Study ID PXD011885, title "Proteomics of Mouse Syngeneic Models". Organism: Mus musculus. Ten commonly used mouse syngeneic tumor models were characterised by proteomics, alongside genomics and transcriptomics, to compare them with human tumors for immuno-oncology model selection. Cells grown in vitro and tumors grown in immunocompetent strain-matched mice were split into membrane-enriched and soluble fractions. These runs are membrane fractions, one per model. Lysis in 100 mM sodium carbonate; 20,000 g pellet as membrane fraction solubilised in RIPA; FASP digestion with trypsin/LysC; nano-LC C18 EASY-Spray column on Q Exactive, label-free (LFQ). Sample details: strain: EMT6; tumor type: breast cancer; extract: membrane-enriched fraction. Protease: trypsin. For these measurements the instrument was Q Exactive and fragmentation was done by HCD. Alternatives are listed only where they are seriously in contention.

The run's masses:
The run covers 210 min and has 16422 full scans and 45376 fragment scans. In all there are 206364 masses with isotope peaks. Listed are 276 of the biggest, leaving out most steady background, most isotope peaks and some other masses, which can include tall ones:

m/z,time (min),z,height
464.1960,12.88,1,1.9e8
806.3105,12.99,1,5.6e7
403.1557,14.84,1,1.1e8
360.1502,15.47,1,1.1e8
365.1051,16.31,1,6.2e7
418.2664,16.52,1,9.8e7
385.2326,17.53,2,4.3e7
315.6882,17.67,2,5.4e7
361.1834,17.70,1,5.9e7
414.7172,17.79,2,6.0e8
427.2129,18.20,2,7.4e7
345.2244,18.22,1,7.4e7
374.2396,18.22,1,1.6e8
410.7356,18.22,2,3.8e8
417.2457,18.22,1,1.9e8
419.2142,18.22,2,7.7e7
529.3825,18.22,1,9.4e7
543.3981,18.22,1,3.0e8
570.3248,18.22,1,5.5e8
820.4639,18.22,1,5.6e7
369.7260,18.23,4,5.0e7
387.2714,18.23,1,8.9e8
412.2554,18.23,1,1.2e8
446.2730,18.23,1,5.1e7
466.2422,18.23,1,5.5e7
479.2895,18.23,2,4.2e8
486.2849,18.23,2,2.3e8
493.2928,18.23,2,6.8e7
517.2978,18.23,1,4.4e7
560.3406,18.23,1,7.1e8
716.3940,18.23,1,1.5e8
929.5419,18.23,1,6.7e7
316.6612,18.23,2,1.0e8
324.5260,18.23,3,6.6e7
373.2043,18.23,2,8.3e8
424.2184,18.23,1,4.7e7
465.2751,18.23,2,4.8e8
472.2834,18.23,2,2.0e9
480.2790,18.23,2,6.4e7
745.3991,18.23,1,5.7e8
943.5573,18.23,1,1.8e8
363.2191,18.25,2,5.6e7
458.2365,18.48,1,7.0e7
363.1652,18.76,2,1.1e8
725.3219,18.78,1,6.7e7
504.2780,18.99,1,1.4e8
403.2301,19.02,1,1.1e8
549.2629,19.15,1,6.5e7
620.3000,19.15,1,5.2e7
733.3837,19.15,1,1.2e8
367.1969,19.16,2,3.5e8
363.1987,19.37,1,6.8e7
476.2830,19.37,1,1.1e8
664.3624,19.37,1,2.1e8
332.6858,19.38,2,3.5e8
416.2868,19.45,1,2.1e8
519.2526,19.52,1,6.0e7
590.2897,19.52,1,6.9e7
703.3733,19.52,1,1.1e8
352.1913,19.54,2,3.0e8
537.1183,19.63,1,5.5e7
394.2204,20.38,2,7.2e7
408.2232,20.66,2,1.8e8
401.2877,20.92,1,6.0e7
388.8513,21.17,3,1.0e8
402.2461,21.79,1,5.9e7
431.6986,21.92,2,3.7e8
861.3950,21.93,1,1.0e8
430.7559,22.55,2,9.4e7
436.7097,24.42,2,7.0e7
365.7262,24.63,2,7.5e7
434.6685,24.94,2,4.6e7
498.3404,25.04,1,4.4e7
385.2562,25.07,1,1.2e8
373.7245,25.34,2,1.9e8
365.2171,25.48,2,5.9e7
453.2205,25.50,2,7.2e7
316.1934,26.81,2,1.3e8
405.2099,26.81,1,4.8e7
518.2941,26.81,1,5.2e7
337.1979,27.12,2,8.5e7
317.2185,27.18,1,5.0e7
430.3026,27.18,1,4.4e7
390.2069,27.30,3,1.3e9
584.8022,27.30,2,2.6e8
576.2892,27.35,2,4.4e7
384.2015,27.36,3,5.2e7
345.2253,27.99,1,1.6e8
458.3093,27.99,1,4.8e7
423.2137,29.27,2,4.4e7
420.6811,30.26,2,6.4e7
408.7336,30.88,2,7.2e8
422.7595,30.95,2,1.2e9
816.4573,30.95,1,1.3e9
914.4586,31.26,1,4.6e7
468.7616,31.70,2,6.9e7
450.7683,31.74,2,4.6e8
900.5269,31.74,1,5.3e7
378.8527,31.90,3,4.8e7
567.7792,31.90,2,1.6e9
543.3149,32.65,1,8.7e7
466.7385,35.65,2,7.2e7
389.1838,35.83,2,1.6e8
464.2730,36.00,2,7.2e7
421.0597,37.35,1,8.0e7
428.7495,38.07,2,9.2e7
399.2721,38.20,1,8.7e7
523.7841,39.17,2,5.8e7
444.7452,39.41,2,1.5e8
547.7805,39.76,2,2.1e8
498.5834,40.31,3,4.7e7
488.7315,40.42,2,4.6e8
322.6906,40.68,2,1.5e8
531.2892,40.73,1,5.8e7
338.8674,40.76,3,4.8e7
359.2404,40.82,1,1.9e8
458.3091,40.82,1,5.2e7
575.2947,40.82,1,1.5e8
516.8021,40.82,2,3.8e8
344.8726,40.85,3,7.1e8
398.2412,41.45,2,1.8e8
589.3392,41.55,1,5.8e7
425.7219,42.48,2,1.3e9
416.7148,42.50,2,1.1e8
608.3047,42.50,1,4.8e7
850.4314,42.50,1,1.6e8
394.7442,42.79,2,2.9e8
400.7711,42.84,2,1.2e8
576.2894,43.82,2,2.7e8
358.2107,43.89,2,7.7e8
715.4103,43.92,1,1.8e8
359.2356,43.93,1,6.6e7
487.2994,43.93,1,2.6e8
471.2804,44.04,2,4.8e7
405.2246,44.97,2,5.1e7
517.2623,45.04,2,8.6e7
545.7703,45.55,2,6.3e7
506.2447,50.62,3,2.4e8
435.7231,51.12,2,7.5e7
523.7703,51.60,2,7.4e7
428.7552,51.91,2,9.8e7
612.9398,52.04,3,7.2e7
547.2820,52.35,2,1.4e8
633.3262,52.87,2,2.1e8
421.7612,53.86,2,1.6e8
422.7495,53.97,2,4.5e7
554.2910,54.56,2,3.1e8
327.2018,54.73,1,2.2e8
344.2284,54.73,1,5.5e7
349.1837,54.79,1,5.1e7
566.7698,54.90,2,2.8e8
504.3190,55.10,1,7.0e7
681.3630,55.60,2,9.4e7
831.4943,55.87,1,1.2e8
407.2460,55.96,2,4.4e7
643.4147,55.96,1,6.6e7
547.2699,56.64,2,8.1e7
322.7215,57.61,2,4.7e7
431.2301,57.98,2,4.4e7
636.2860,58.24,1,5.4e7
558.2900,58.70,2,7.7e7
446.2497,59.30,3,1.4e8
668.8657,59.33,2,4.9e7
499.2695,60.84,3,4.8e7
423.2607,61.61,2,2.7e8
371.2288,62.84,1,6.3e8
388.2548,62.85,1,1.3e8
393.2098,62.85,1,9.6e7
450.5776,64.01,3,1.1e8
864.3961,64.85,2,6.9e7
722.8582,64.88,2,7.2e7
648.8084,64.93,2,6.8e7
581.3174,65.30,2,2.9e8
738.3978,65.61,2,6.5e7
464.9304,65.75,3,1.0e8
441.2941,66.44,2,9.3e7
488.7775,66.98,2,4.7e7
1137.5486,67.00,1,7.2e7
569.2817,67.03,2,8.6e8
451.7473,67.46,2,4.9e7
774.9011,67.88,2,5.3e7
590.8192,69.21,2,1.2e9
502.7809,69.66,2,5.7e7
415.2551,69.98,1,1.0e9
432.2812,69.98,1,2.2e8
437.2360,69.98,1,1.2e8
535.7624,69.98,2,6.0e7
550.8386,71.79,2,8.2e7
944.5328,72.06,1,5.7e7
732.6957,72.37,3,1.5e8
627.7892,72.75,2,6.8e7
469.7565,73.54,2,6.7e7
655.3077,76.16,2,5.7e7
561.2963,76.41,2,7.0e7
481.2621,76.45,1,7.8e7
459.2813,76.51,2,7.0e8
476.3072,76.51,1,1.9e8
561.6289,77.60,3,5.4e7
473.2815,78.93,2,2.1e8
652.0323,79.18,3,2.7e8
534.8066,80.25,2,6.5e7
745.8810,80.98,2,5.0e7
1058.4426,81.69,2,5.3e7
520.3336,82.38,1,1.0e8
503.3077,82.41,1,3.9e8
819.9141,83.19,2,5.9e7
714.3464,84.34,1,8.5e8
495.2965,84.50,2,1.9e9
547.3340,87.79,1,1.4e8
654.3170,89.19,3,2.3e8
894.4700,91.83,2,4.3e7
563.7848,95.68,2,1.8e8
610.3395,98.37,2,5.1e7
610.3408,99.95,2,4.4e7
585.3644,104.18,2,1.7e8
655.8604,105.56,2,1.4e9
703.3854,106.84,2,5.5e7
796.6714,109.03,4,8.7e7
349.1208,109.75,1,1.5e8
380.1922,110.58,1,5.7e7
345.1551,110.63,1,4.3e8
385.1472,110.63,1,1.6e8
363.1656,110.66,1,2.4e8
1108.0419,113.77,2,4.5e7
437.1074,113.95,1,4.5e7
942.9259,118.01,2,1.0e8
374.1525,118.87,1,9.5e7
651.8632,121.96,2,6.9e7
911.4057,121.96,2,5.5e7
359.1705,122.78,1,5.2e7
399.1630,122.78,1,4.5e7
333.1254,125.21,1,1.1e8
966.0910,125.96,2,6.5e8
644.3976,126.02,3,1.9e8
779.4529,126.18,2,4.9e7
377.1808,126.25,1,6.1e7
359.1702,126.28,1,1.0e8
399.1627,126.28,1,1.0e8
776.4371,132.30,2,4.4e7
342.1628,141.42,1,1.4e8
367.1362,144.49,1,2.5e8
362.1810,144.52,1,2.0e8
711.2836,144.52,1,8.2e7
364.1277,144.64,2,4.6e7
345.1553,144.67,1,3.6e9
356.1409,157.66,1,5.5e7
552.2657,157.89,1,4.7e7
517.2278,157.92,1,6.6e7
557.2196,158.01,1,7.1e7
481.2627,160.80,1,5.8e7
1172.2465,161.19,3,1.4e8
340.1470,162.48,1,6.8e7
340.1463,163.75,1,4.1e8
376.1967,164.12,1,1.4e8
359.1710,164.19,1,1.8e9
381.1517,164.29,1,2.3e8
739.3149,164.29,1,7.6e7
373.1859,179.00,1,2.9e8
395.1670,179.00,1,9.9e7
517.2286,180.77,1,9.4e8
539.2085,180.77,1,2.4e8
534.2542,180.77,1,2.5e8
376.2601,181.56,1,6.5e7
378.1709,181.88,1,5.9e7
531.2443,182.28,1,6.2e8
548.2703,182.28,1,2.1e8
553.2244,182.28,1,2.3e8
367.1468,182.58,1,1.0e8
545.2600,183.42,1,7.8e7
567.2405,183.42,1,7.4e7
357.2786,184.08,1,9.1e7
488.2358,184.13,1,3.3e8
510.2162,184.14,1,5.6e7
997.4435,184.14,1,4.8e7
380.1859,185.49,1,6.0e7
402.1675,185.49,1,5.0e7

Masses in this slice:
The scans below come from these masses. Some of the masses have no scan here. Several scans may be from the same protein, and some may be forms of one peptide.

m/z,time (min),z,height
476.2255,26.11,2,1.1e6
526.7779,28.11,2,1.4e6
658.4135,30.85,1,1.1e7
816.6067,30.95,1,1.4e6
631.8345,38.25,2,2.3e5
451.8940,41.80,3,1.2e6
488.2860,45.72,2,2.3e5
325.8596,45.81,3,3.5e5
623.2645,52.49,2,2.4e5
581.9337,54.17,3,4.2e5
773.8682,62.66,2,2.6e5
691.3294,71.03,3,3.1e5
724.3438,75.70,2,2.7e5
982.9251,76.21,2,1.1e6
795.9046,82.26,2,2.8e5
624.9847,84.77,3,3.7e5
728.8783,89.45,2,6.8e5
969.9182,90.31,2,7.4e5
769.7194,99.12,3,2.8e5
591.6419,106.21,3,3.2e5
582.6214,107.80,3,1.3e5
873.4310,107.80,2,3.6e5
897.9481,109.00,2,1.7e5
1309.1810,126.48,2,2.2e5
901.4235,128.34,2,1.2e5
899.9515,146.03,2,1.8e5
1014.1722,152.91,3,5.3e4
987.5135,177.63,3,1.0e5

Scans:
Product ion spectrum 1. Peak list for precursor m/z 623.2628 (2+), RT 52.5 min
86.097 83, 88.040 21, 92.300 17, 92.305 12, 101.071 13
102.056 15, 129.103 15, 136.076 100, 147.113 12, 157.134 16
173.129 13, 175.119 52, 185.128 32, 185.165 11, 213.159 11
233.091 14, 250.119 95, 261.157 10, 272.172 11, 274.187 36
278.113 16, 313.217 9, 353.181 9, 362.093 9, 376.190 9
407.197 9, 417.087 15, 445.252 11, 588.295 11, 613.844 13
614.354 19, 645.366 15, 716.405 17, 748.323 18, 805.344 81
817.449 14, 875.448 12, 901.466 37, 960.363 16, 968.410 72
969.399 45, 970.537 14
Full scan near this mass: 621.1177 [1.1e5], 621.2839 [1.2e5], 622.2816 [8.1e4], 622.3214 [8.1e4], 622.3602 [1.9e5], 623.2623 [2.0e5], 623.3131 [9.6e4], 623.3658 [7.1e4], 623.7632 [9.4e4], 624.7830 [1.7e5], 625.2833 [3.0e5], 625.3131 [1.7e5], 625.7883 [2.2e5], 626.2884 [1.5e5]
Putative IDs: {"NYYGC(+57.02)GQMPR": "confident, 99%"}
From: Beta-1,4-galactosyltransferase 5 (B4galt5, Q9JMK0)
Assigned peaks:
  101.071 immonium Q
  136.076 immonium Y
  175.119 y1+
  250.119 a2+
  272.172 y2+
  278.113 b2+
  588.295 y5+
  748.323 y6+
  805.344 y7+
  968.410 y8+

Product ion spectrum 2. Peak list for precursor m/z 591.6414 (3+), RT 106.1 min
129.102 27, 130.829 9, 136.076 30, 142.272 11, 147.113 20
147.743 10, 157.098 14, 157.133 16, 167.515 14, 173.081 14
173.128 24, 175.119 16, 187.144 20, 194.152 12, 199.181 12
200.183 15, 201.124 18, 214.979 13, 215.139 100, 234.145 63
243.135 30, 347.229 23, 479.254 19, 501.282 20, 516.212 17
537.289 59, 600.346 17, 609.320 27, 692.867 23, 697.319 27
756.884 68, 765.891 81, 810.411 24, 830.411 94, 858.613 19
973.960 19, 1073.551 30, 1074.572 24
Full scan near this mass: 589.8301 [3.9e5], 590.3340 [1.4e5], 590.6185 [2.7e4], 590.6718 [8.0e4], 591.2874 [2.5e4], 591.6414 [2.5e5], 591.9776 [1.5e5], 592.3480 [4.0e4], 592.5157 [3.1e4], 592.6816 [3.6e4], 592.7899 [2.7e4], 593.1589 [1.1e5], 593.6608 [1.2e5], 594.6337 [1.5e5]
Putative IDs: {"LEEQSLHDVLFDLSK": "confident, 99%"}
From: Phospholipid-transporting ATPase IH (Atp11a, P98197)
Assigned peaks:
  129.102 y1-H2O+
  147.113 y1+
  173.128 internal-SL-CO
  201.124 internal-SL
  215.139 a2+
  234.145 y2+
  243.135 b2+
  347.229 y3+
  537.289 y9++
  609.320 y5+
  692.867 y12-NH3++
  756.884 y13-H2O++
  765.891 y13++
  830.411 y14++
  1073.551 y9+

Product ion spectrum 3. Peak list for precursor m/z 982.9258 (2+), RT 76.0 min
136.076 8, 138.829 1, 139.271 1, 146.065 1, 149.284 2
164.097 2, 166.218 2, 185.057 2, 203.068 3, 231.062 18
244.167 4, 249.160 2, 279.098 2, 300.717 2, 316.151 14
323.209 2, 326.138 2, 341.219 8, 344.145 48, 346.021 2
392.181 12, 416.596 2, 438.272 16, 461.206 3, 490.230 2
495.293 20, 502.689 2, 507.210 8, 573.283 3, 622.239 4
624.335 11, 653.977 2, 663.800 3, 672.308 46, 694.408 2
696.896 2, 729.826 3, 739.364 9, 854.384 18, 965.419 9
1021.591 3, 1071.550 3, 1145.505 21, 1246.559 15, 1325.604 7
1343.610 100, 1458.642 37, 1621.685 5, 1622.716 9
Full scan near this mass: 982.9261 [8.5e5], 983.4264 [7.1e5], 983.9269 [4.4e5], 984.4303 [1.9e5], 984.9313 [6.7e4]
Putative IDs: {"DDLYDPTYQDDEGPPPK": "confident, 99%"}
From: Stearoyl-CoA desaturase 2 (Scd2, P13011)
Assigned peaks:
  136.076 immonium Y
  203.068 a2+
  231.062 b2+
  244.167 y2+
  279.098 internal-YD
  316.151 a3+
  323.209 y3-H2O+
  326.138 b3-H2O+
  341.219 y3+
  344.145 b3+
  392.181 internal-DLY
  438.272 y4+
  490.230 internal-PTYQ
  495.293 y5+
  507.210 b4+
  622.239 b5+
  624.335 y6+
  663.800 y12-NH3++
  672.308 y12++
  729.826 y13++
  739.364 y7+
  854.384 y8+
  965.419 y9-NH3+
  1145.505 y10+
  1246.559 y11+
  1325.604 y12-H2O+
  1343.610 y12+
  1458.642 y13+
  1621.685 y14+

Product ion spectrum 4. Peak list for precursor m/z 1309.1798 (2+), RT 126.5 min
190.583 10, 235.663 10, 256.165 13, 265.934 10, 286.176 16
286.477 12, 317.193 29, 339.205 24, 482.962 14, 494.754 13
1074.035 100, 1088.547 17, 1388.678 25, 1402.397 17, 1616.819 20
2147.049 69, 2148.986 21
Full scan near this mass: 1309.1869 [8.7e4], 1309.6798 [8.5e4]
Putative IDs: {"LAALTPGFTGADISNVC(+57.02)NEAALIAAR with an M+1 precursor": "tentative, 60%"}
From: Mitochondrial inner membrane m-AAA protease component AFG3L1 (Afg3l1, Q920A7), if the peptide is right
Assigned peaks:
  256.165 b3+
  286.176 internal-ALT
  317.193 y3+
  1074.035 y21++
  1088.547 y10+
  1388.678 y13+
  1616.819 y15+
  2147.049 y21+

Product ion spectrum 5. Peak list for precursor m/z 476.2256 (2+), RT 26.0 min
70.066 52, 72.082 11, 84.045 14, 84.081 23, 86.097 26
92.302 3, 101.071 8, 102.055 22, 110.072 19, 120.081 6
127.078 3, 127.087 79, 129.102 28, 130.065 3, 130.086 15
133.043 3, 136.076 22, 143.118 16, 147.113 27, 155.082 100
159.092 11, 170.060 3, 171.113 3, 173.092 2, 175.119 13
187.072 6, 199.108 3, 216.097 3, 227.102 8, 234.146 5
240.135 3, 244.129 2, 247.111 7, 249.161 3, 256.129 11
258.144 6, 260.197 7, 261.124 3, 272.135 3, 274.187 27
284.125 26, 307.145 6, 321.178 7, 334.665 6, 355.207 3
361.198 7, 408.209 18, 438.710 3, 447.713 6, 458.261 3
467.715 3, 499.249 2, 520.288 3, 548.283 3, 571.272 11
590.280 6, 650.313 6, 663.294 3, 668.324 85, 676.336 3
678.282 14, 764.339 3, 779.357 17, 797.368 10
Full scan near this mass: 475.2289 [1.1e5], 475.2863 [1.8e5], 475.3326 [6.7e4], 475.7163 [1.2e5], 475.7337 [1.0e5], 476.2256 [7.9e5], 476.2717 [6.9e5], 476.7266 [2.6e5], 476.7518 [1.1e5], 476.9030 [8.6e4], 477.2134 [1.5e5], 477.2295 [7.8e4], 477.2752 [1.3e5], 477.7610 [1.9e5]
Putative IDs: {"GPEPYSSSK": "confident, 99%"}
From: 3-keto-steroid reductase/17-beta-hydroxysteroid dehydrogenase 7 (Hsd17b7, O88736)
Assigned peaks:
  70.066 immonium P
  84.045 immonium E-H2O
  84.081 immonium K-NH3
  102.055 immonium E
  127.087 a2+
  129.102 y1-H2O+
  130.086 y1-NH3+
  136.076 immonium Y
  147.113 y1+
  155.082 b2+
  199.108 internal-PE-CO
  227.102 internal-PE
  234.146 y2+
  256.129 a3+
  261.124 internal-PY
  284.125 b3+
  321.178 y3+
  334.665 y6++
  408.209 y4+
  438.710 y8-H2O++
  447.713 y8++
  467.715 precursor-NH3++
  571.272 y5+
  650.313 y6-H2O+
  668.324 y6+
  779.357 y7-H2O+
  797.368 y7+

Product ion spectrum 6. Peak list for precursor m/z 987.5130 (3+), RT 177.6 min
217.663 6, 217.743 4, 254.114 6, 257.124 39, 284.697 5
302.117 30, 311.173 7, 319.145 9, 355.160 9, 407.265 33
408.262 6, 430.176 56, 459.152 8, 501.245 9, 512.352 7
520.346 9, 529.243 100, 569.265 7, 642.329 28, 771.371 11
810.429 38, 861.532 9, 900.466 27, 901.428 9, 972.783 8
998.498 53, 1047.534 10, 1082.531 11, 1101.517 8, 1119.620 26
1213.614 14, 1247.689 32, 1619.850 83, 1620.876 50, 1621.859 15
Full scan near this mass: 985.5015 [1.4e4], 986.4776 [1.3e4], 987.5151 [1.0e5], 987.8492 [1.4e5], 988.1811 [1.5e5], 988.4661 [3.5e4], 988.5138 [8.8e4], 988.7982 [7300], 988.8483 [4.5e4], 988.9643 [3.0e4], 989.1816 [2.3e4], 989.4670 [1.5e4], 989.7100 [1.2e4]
Putative IDs: {"(+42.01)-MQQVLENLTELPSSTGAEEIDLIFLK": "fairly confident, 90%"}
From: Protein PALS2 (Pals2, Q9JLB0)
Assigned peaks:
  257.124 internal-QQ
  302.117 b2+
  407.265 y3+
  430.176 b3+
  501.245 a4+
  520.346 y4+
  529.243 b4+
  642.329 b5+
  771.371 b6+
  810.429 y15++
  998.498 b8+
  1119.620 y9+
  1247.689 y11+
  1619.850 y15+

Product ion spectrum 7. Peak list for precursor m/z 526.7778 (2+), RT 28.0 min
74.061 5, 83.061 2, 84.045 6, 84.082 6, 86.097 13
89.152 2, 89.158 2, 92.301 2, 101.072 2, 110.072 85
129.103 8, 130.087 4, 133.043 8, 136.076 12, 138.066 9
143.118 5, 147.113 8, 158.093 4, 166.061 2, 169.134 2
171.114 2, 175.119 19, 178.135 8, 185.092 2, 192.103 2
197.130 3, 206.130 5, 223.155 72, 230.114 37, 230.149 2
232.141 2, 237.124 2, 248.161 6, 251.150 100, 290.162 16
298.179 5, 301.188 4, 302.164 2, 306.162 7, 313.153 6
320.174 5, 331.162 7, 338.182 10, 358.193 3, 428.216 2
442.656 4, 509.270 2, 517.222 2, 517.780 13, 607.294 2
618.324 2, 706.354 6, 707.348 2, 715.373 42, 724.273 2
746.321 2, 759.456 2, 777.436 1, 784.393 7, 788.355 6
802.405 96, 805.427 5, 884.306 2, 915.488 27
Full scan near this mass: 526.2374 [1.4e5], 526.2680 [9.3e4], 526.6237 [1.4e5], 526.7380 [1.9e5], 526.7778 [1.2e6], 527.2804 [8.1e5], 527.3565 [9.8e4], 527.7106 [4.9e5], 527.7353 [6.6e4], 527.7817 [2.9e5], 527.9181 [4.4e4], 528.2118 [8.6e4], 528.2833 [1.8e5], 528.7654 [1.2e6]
Putative IDs: {"HLSPSVQER": "confident, 99%"}
From: Mitochondrial inner membrane m-AAA protease component AFG3L1 (Afg3l1, Q920A7)
Assigned peaks:
  84.045 immonium E-H2O
  86.097 immonium L/I
  101.072 immonium Q
  110.072 immonium H
  158.093 y1-NH3+
  175.119 y1+
  185.092 internal-SP
  223.155 a2+
  251.150 b2+
  298.179 internal-LSP
  302.164 b6-H2O++
  320.174 b3-H2O+
  338.182 b3+
  358.193 y6++
  618.324 y5+
  715.373 y6+
  784.393 y7-H2O+
  802.405 y7+
  915.488 y8+

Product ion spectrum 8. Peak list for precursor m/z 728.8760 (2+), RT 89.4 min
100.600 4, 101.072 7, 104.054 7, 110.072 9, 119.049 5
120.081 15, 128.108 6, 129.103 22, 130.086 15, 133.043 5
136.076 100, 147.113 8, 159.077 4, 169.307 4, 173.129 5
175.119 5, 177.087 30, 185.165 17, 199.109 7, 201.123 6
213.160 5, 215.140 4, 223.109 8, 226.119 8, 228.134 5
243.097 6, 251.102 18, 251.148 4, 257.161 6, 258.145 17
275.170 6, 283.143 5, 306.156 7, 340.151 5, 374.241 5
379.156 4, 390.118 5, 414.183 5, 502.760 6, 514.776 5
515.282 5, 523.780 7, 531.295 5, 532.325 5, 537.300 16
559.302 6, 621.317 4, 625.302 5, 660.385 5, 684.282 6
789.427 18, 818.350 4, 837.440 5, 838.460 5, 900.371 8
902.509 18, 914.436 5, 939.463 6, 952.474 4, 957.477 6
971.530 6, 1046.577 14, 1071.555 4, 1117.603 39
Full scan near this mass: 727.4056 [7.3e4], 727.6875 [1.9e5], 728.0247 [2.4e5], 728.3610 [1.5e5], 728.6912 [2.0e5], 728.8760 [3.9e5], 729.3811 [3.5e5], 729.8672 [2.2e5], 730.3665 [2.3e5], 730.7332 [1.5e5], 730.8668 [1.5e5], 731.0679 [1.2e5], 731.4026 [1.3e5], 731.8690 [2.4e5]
Putative IDs: {"PAHILQEISGAYSA": "confident, 99%"}
From: Stearoyl-CoA desaturase 2 (Scd2, P13011)
Assigned peaks:
  101.072 immonium Q
  110.072 immonium H
  136.076 immonium Y
  159.077 y2-H2O+
  173.129 internal-IS-CO
  177.087 y2+
  201.123 internal-IS
  223.109 internal-YS-CO
  251.102 internal-YS
  258.145 internal-ISG
  306.156 b3+
  340.151 y3+
  514.776 b10-H2O++
  515.282 b10-H2O++ 13C
  523.780 b10++
  532.325 b5+
  559.302 b11++
  660.385 b6+
  789.427 b7+
  902.509 b8+
  971.530 b9-H2O+
  1046.577 b10+
  1117.603 b11+

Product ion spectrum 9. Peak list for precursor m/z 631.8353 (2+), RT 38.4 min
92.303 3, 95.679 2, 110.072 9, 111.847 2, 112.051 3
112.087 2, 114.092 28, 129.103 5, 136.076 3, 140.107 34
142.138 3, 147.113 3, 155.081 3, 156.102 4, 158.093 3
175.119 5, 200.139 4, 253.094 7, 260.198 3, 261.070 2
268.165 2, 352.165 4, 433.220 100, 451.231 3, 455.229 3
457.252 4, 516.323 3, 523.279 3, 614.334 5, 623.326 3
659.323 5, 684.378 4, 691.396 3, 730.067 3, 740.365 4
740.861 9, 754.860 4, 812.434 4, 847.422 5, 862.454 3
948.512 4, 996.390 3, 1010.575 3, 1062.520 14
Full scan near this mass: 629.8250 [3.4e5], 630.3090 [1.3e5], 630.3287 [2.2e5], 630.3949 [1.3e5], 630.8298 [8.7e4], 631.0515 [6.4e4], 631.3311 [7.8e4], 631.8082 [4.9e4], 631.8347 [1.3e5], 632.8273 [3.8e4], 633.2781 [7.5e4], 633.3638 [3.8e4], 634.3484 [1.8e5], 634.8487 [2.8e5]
Putative IDs: {"HDVVQGAVPQGR": "confident, 99%"}
From: Small subunit processome component 20 homolog (Utp20, Q5XG71)
Assigned peaks:
  110.072 immonium H
  112.087 immonium R-NH3
  158.093 y1-NH3+
  175.119 y1+
  253.094 b2+
  268.165 internal-AVP
  352.165 b3+
  433.220 b4-H2O+
  451.231 b4+
  457.252 y4+
  623.326 precursor-NH3++
  684.378 y7+
  812.434 y8+
  1010.575 y10+

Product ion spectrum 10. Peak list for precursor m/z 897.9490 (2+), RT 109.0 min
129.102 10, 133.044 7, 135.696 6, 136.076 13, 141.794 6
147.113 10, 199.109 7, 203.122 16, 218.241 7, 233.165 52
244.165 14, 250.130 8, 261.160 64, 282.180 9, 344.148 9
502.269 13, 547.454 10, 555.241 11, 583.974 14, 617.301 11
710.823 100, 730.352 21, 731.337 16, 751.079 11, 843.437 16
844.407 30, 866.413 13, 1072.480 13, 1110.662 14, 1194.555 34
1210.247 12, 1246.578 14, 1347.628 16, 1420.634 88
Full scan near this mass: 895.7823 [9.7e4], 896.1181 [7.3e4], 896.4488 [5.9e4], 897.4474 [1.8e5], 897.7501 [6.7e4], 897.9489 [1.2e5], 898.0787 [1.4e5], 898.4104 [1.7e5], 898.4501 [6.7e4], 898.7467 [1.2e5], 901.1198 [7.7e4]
Putative IDs: {"FLLPEDNVC(+57.02)SEMLVK with an M+1 precursor": "fairly confident, 90%"}
From: Polyamine-transporting ATPase 13A3 (Atp13a3, Q5XF89)
Assigned peaks:
  129.102 y1-H2O+
  133.044 immonium C(cam)
  147.113 y1+
  233.165 a2+
  261.160 b2+
  555.241 internal-PEDNV
  710.823 y12++
  866.413 y7+
  1194.555 y10+
  1420.634 y12+

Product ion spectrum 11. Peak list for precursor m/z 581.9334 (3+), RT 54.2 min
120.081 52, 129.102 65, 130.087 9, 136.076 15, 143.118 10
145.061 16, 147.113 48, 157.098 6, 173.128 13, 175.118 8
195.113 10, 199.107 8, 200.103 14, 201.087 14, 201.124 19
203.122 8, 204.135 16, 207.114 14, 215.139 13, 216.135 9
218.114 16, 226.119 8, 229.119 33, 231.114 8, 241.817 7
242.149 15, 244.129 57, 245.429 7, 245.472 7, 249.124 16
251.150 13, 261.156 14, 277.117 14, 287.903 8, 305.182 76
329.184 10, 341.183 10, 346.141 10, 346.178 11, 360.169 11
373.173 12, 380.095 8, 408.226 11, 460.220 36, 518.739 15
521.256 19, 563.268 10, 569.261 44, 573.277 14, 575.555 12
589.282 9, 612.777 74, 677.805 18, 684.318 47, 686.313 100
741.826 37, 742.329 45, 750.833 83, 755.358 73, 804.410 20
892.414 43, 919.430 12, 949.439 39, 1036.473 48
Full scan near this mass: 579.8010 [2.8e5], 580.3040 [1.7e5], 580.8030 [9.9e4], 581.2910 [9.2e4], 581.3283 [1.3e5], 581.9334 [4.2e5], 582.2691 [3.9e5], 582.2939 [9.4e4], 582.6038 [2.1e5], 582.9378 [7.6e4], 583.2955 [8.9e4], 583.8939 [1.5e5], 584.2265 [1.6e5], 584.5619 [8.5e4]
Putative IDs: {"SGVEFSTSGHAYTDTGK": "confident, 99%"}
From: Non-selective voltage-gated ion channel VDAC3 (Vdac3, Q60931)
Assigned peaks:
  120.081 immonium F
  129.102 y1-H2O+
  130.087 y1-NH3+
  136.076 immonium Y
  145.061 b2+
  147.113 y1+
  157.098 internal-GV
  201.124 internal-VE-CO
  204.135 y2+
  216.135 a3+
  226.119 b3-H2O+
  229.119 internal-VE
  244.129 b3+
  249.124 internal-EF-CO
  277.117 internal-EF
  305.182 y3+
  373.173 b4+
  518.739 y10++
  521.256 y5+
  569.261 y11++
  612.777 y12++
  677.805 y13-NH3++
  684.318 y6+
  686.313 y13++
  741.826 y14-H2O++
  742.329 y14-H2O++ 13C
  750.833 y14++
  755.358 y7+
  892.414 y8+
  949.439 y9+
  1036.473 y10+

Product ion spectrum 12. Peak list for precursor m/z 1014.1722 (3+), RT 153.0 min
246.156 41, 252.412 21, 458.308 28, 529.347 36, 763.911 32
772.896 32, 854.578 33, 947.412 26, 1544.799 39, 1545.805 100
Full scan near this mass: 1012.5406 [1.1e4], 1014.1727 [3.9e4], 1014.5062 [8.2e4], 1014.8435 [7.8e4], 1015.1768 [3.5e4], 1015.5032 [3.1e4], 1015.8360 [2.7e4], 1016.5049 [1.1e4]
Putative IDs: {"DLSTTQLC(+57.02)SYLDVPAEDFTNQIALVAR": "tentative, 60%"}
From: Signal peptide peptidase-like 2B (Sppl2b, Q3TD49), if the peptide is right
Assigned peaks:
  246.156 y2+
  458.308 y4+
  529.347 y5+
  763.911 y14-H2O++
  772.896 y14++
  1544.799 y14+

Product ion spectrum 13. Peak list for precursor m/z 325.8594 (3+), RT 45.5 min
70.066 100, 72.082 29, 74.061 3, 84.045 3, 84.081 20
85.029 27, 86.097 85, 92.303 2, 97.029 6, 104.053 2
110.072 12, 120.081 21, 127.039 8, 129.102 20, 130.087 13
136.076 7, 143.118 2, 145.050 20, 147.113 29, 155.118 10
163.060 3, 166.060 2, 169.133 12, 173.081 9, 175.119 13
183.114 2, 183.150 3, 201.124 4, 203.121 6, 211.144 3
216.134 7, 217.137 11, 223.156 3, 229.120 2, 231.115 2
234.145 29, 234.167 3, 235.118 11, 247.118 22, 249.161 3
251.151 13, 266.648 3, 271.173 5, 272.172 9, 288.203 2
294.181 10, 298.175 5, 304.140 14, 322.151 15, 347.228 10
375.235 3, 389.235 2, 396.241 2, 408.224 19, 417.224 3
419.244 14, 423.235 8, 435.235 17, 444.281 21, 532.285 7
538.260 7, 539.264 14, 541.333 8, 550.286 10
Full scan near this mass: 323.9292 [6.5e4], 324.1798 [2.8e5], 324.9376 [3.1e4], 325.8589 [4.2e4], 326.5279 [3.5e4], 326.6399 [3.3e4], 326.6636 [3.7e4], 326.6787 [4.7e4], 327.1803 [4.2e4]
Putative IDs: {"SPHLPPLSK": "confident, 99%"}
From: OCIA domain-containing protein 2 (Ociad2, Q9D8W7)
Assigned peaks:
  70.066 immonium P
  74.061 y1++
  84.081 immonium K-NH3
  86.097 immonium L/I
  110.072 immonium H
  129.102 y1-H2O+
  130.087 y1-NH3+
  147.113 y1+
  183.114 internal-LS-H2O
  183.150 internal-LP-CO
  201.124 internal-LS
  211.144 internal-LP
  216.134 y2-H2O+
  223.156 internal-HL-CO
  234.145 y2+
  235.118 internal-PH
  251.151 internal-HL
  266.648 b5++
  271.173 y5++
  298.175 internal-PLS
  304.140 b3-H2O+
  322.151 b3+
  347.228 y3+
  396.241 y7++
  417.224 b4-H2O+
  435.235 b4+
  444.281 y4+
  532.285 b5+
  541.333 y5+

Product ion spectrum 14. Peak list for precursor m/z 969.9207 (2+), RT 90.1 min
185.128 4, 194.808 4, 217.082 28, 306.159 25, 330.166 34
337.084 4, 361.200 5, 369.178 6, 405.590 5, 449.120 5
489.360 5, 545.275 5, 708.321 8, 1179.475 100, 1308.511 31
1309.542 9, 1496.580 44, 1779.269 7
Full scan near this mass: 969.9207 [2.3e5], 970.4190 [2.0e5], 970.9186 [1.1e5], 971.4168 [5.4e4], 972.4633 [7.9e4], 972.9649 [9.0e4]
Putative IDs: {"SELLGMEPSGEC(+57.02)EVDMR": "fairly confident, 90%"}
From: Vesicle transport protein USE1 (Use1, Q9CQ56)
Assigned peaks:
  217.082 b2+
  306.159 y2+
  330.166 b3+
  1179.475 y10+
  1308.511 y11+
  1496.580 y13+

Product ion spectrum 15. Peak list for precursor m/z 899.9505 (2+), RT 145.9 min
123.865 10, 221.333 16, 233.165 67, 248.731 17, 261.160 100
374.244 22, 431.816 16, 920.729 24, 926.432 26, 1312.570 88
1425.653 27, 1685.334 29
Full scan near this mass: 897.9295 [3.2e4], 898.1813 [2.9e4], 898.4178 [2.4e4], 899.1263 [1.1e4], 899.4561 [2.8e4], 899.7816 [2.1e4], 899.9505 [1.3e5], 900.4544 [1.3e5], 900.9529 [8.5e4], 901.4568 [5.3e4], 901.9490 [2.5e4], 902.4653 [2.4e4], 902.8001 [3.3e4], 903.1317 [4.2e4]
Putative IDs: {"FLILGDVDGLMDEFSK": "fairly confident, 90%"}
From: Nuclear pore complex protein Nup107 (Nup107, Q8BH74)
Assigned peaks:
  233.165 a2+
  261.160 b2+
  374.244 b3+
  926.432 y8+
  1312.570 y12+
  1425.653 y13+

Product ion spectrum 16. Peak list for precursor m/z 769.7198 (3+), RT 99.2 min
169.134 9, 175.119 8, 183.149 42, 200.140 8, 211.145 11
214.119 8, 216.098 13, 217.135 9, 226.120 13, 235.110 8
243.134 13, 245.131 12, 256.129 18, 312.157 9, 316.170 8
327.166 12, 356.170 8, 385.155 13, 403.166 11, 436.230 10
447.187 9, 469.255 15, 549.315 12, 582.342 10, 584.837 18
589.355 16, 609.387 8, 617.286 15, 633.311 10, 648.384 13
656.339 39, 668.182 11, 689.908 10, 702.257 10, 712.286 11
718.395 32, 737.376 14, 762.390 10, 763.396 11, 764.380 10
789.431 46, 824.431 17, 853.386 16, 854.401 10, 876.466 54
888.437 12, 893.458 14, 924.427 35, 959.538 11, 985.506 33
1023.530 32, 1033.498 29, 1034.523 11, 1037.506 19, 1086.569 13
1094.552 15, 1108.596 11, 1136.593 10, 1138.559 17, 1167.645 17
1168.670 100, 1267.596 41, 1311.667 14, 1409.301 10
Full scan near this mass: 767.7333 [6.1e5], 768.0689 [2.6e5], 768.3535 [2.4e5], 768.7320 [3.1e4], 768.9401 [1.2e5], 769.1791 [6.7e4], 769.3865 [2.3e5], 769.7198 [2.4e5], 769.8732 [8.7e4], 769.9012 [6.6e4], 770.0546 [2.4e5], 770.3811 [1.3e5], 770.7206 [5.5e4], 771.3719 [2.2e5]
Putative IDs: {"FAHLLNQSQEDFSAESELLK with an M+1 precursor": "confident, 99%"}
From: IQ motif containing GTPase activating protein 3 (Iqgap3, F8VQ29)
Assigned peaks:
  356.170 b3+
  469.255 b4+
  582.342 b5+
  589.355 y5+
  718.395 y6+
  789.431 y7+
  824.431 b7+
  876.466 y8+
  893.458 b8-H2O+
  1023.530 y9+
  1138.559 y10+
  1267.596 y11+

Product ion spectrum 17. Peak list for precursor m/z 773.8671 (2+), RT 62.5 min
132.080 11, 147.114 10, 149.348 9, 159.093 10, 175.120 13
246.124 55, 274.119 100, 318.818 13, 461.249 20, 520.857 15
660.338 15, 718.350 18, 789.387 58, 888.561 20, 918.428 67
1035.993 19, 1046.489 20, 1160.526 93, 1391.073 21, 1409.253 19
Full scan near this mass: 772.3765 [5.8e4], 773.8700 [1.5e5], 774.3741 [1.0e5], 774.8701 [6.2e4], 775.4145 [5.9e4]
Putative IDs: {"SWINQEEAQTGQR": "confident, 99%"}
From: IQ motif containing GTPase activating protein 3 (Iqgap3, F8VQ29)
Assigned peaks:
  159.093 immonium W
  175.120 y1+
  246.124 a2+
  274.119 b2+
  461.249 y4+
  660.338 y6+
  789.387 y7+
  918.428 y8+
  1046.489 y9+
  1160.526 y10+

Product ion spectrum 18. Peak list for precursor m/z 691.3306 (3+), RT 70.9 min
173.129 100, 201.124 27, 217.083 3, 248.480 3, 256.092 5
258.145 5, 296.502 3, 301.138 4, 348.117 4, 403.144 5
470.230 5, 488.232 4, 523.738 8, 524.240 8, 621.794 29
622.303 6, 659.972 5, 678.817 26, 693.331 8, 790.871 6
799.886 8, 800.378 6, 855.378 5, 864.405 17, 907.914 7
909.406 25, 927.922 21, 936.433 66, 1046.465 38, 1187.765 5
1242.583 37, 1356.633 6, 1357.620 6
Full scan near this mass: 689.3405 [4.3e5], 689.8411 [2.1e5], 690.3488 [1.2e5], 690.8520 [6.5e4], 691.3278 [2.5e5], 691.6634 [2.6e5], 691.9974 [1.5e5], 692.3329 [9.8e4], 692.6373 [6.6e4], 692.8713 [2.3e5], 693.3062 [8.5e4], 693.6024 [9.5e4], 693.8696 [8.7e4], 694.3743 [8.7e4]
Putative IDs: {"SLGSEEINPVHTDNFQER": "confident, 99%"}
From: Fractalkine (Cx3cl1, O35188)
Assigned peaks:
  173.129 a2+
  201.124 b2+
  217.083 internal-SE
  258.145 b3+
  403.144 internal-GSEE
  523.738 y8++
  524.240 y8++ 13C
  621.794 y10++
  678.817 y11++
  693.331 y5+
  790.871 y13-H2O++
  799.886 y13++
  864.405 y14++
  907.914 y15++
  909.406 y7+
  927.922 y16-NH3++
  936.433 y16++
  1046.465 y8+
  1242.583 y10+
  1356.633 y11+

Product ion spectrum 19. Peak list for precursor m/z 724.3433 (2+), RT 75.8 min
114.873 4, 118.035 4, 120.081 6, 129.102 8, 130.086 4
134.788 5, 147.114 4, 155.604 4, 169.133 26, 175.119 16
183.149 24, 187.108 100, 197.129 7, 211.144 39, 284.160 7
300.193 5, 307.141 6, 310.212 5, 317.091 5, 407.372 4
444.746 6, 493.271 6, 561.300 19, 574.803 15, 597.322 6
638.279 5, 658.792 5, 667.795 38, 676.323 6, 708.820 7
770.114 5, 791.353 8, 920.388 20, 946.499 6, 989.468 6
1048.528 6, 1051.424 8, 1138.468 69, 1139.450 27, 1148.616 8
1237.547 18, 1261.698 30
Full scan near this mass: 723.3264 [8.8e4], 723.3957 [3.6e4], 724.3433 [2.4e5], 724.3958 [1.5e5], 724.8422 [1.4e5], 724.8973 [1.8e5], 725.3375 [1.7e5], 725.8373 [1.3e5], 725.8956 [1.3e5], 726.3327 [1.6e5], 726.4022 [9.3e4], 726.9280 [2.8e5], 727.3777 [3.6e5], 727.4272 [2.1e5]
Putative IDs: {"LPVSMEDDGLSER": "confident, 99%"}
From: Small subunit processome component 20 homolog (Utp20, Q5XG71)
Assigned peaks:
  169.133 internal-PV-CO
  175.119 y1+
  183.149 a2+
  187.108 internal-VS
  197.129 internal-PV
  211.144 b2+
  284.160 internal-PVS
  310.212 b3+
  561.300 y5+
  658.792 y12-H2O++
  667.795 y12++
  676.323 y6+
  791.353 y7+
  920.388 y8+
  1051.424 y9+
  1138.468 y10+
  1237.547 y11+

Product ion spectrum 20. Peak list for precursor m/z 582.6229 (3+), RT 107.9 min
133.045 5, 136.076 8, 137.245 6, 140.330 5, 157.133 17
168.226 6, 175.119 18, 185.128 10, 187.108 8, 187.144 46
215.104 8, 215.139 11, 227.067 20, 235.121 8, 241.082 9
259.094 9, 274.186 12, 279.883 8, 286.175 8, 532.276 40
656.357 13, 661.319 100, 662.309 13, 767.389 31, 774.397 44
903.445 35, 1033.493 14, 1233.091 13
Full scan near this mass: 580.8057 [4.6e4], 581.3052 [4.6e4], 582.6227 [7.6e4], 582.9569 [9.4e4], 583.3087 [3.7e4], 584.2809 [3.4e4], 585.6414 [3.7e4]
Putative IDs: {"AIEEGTLEEIEEEVR": "confident, 99%"}
From: SWI/SNF-related matrix-associated actin-dependent regulator of chromatin subfamily A member 4 (Smarca4, Q3TKT4)
Assigned peaks:
  157.133 a2+
  175.119 y1+
  185.128 b2+
  187.144 internal-TL-CO
  215.139 internal-TL
  241.082 internal-EE-H2O
  259.094 internal-EE
  274.186 y2+
  286.175 a3+
  532.276 y4+
  661.319 y5+
  774.397 y6+
  903.445 y7+

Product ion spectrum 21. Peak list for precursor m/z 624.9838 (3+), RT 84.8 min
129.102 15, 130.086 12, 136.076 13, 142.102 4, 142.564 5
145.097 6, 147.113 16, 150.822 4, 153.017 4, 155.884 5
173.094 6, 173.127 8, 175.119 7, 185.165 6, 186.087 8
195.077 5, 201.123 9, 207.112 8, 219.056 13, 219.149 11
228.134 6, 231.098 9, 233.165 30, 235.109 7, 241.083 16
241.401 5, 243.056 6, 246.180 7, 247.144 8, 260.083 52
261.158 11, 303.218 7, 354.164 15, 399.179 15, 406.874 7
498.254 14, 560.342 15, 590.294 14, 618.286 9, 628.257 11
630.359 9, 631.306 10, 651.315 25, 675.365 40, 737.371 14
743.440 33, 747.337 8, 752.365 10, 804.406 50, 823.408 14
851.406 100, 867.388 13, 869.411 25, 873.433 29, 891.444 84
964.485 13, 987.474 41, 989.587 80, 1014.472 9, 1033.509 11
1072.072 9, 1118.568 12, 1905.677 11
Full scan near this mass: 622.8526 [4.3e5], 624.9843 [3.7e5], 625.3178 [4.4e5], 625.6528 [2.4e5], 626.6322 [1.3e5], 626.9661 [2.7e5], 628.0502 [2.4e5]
Putative IDs: {"EEIVHFNISEDNTVVK": "confident, 99%"}
From: Small subunit processome component 20 homolog (Utp20, Q5XG71)
Assigned peaks:
  129.102 y1-H2O+
  130.086 y1-NH3+
  147.113 y1+
  173.127 y3++
  201.123 internal-IS
  228.134 internal-NI
  231.098 a2+
  241.083 b2-H2O+
  246.180 y2+
  354.164 b3-H2O+
  399.179 internal-HFN
  560.342 y5+
  590.294 b5-H2O+
  675.365 y6+
  737.371 b6-H2O+
  804.406 y7+
  851.406 b7-H2O+
  869.411 b7+
  873.433 y8-H2O+
  891.444 y8+
  964.485 b8-H2O+
  1118.568 y10+

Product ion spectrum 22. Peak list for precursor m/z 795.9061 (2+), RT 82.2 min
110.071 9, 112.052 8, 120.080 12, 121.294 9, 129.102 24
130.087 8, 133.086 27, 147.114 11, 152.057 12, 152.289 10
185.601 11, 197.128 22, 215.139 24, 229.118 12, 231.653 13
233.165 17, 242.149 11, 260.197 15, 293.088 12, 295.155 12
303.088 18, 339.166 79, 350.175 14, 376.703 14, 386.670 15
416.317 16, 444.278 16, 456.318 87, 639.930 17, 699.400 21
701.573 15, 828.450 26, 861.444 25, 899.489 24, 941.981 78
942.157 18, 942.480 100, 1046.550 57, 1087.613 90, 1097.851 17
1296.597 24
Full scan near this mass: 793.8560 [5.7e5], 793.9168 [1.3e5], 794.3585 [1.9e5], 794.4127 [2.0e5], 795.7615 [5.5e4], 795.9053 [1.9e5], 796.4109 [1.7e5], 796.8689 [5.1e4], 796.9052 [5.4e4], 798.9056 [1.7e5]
Putative IDs: {"ELNSTFAEQDPVLK": "confident, 99%"}
From: Small subunit processome component 20 homolog (Utp20, Q5XG71)
Assigned peaks:
  120.080 immonium F
  129.102 y1-H2O+
  130.087 y1-NH3+
  147.114 y1+
  215.139 a2+
  260.197 y2+
  339.166 b3-H2O+
  456.318 y4+
  699.400 y6+
  828.450 y7+
  899.489 y8+
  1046.550 y9+

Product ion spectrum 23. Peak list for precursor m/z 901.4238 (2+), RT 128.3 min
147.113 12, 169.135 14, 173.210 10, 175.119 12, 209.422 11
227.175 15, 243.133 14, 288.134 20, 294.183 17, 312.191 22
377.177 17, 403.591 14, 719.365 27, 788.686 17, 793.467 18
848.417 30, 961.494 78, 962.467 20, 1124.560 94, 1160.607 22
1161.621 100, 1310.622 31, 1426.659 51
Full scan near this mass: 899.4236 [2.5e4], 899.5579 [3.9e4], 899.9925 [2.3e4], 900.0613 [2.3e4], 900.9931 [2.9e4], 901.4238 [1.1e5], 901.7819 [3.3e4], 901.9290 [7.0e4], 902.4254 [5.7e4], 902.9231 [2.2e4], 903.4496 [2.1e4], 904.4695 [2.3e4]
Putative IDs: {"GTFADWYLEQLTSDR": "confident, 99%"}
From: IQ motif containing GTPase activating protein 3 (Iqgap3, F8VQ29)
Assigned peaks:
  175.119 y1+
  243.133 internal-LE
  288.134 b3-H2O+
  377.177 b4+
  719.365 y6+
  848.417 y7+
  961.494 y8+
  1124.560 y9+
  1310.622 y10+

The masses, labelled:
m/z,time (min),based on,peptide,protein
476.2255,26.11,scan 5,GPEPYSSSK,Hsd17b7
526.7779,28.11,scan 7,HLSPSVQER,Afg3l1
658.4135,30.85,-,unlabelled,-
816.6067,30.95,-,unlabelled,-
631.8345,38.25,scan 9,HDVVQGAVPQGR,Utp20
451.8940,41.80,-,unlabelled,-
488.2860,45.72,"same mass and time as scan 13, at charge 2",SPHLPPLSK,Ociad2
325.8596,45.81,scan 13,SPHLPPLSK,Ociad2
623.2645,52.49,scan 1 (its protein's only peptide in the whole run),NYYGC(+57.02)GQMPR,B4galt5 (rests on one peptide)
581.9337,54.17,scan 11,SGVEFSTSGHAYTDTGK,Vdac3
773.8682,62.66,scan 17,SWINQEEAQTGQR,Iqgap3
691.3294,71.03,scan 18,SLGSEEINPVHTDNFQER,Cx3cl1
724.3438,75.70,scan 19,LPVSMEDDGLSER,Utp20
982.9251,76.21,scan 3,DDLYDPTYQDDEGPPPK,Scd2
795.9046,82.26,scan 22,ELNSTFAEQDPVLK,Utp20
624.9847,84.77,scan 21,EEIVHFNISEDNTVVK,Utp20
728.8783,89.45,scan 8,PAHILQEISGAYSA,Scd2
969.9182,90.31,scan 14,SELLGMEPSGEC(+57.02)EVDMR,Use1
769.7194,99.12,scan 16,FAHLLNQSQEDFSAESELLK with an M+1 precursor,Iqgap3
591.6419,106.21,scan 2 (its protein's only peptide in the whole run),LEEQSLHDVLFDLSK,Atp11a (rests on one peptide)
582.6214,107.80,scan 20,AIEEGTLEEIEEEVR,Smarca4
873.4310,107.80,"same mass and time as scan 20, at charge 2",AIEEGTLEEIEEEVR,Smarca4
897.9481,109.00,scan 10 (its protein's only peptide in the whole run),FLLPEDNVC(+57.02)SEMLVK with an M+1 precursor,Atp13a3 (rests on one peptide)
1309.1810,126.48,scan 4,LAALTPGFTGADISNVC(+57.02)NEAALIAAR with an M+1 precursor (uncertain),"Afg3l1, if the peptide is right"
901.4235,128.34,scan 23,GTFADWYLEQLTSDR,Iqgap3
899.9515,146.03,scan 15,FLILGDVDGLMDEFSK,Nup107
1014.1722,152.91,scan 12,DLSTTQLC(+57.02)SYLDVPAEDFTNQIALVAR (uncertain),"Sppl2b, if the peptide is right"
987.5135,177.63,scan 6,(+42.01)-MQQVLENLTELPSSTGAEEIDLIFLK,Pals2

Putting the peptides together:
- Scans 3 and 8: 2 peptides of Stearoyl-CoA desaturase 2 (Scd2, P13011). These scans cover residues 2-15 and 51-67 of its 358 residues.
- Scans 9, 19, 21 and 22: 4 peptides of Small subunit processome component 20 homolog (Utp20, Q5XG71). These scans cover residues 660-672, 704-715, 987-1002 and 2680-2693 of its 2788 residues.
- Scans 16, 17 and 23: 3 peptides of IQ motif containing GTPase activating protein 3 (Iqgap3, F8VQ29). These scans cover residues 328-342, 858-877 and 1082-1094 of its 1632 residues.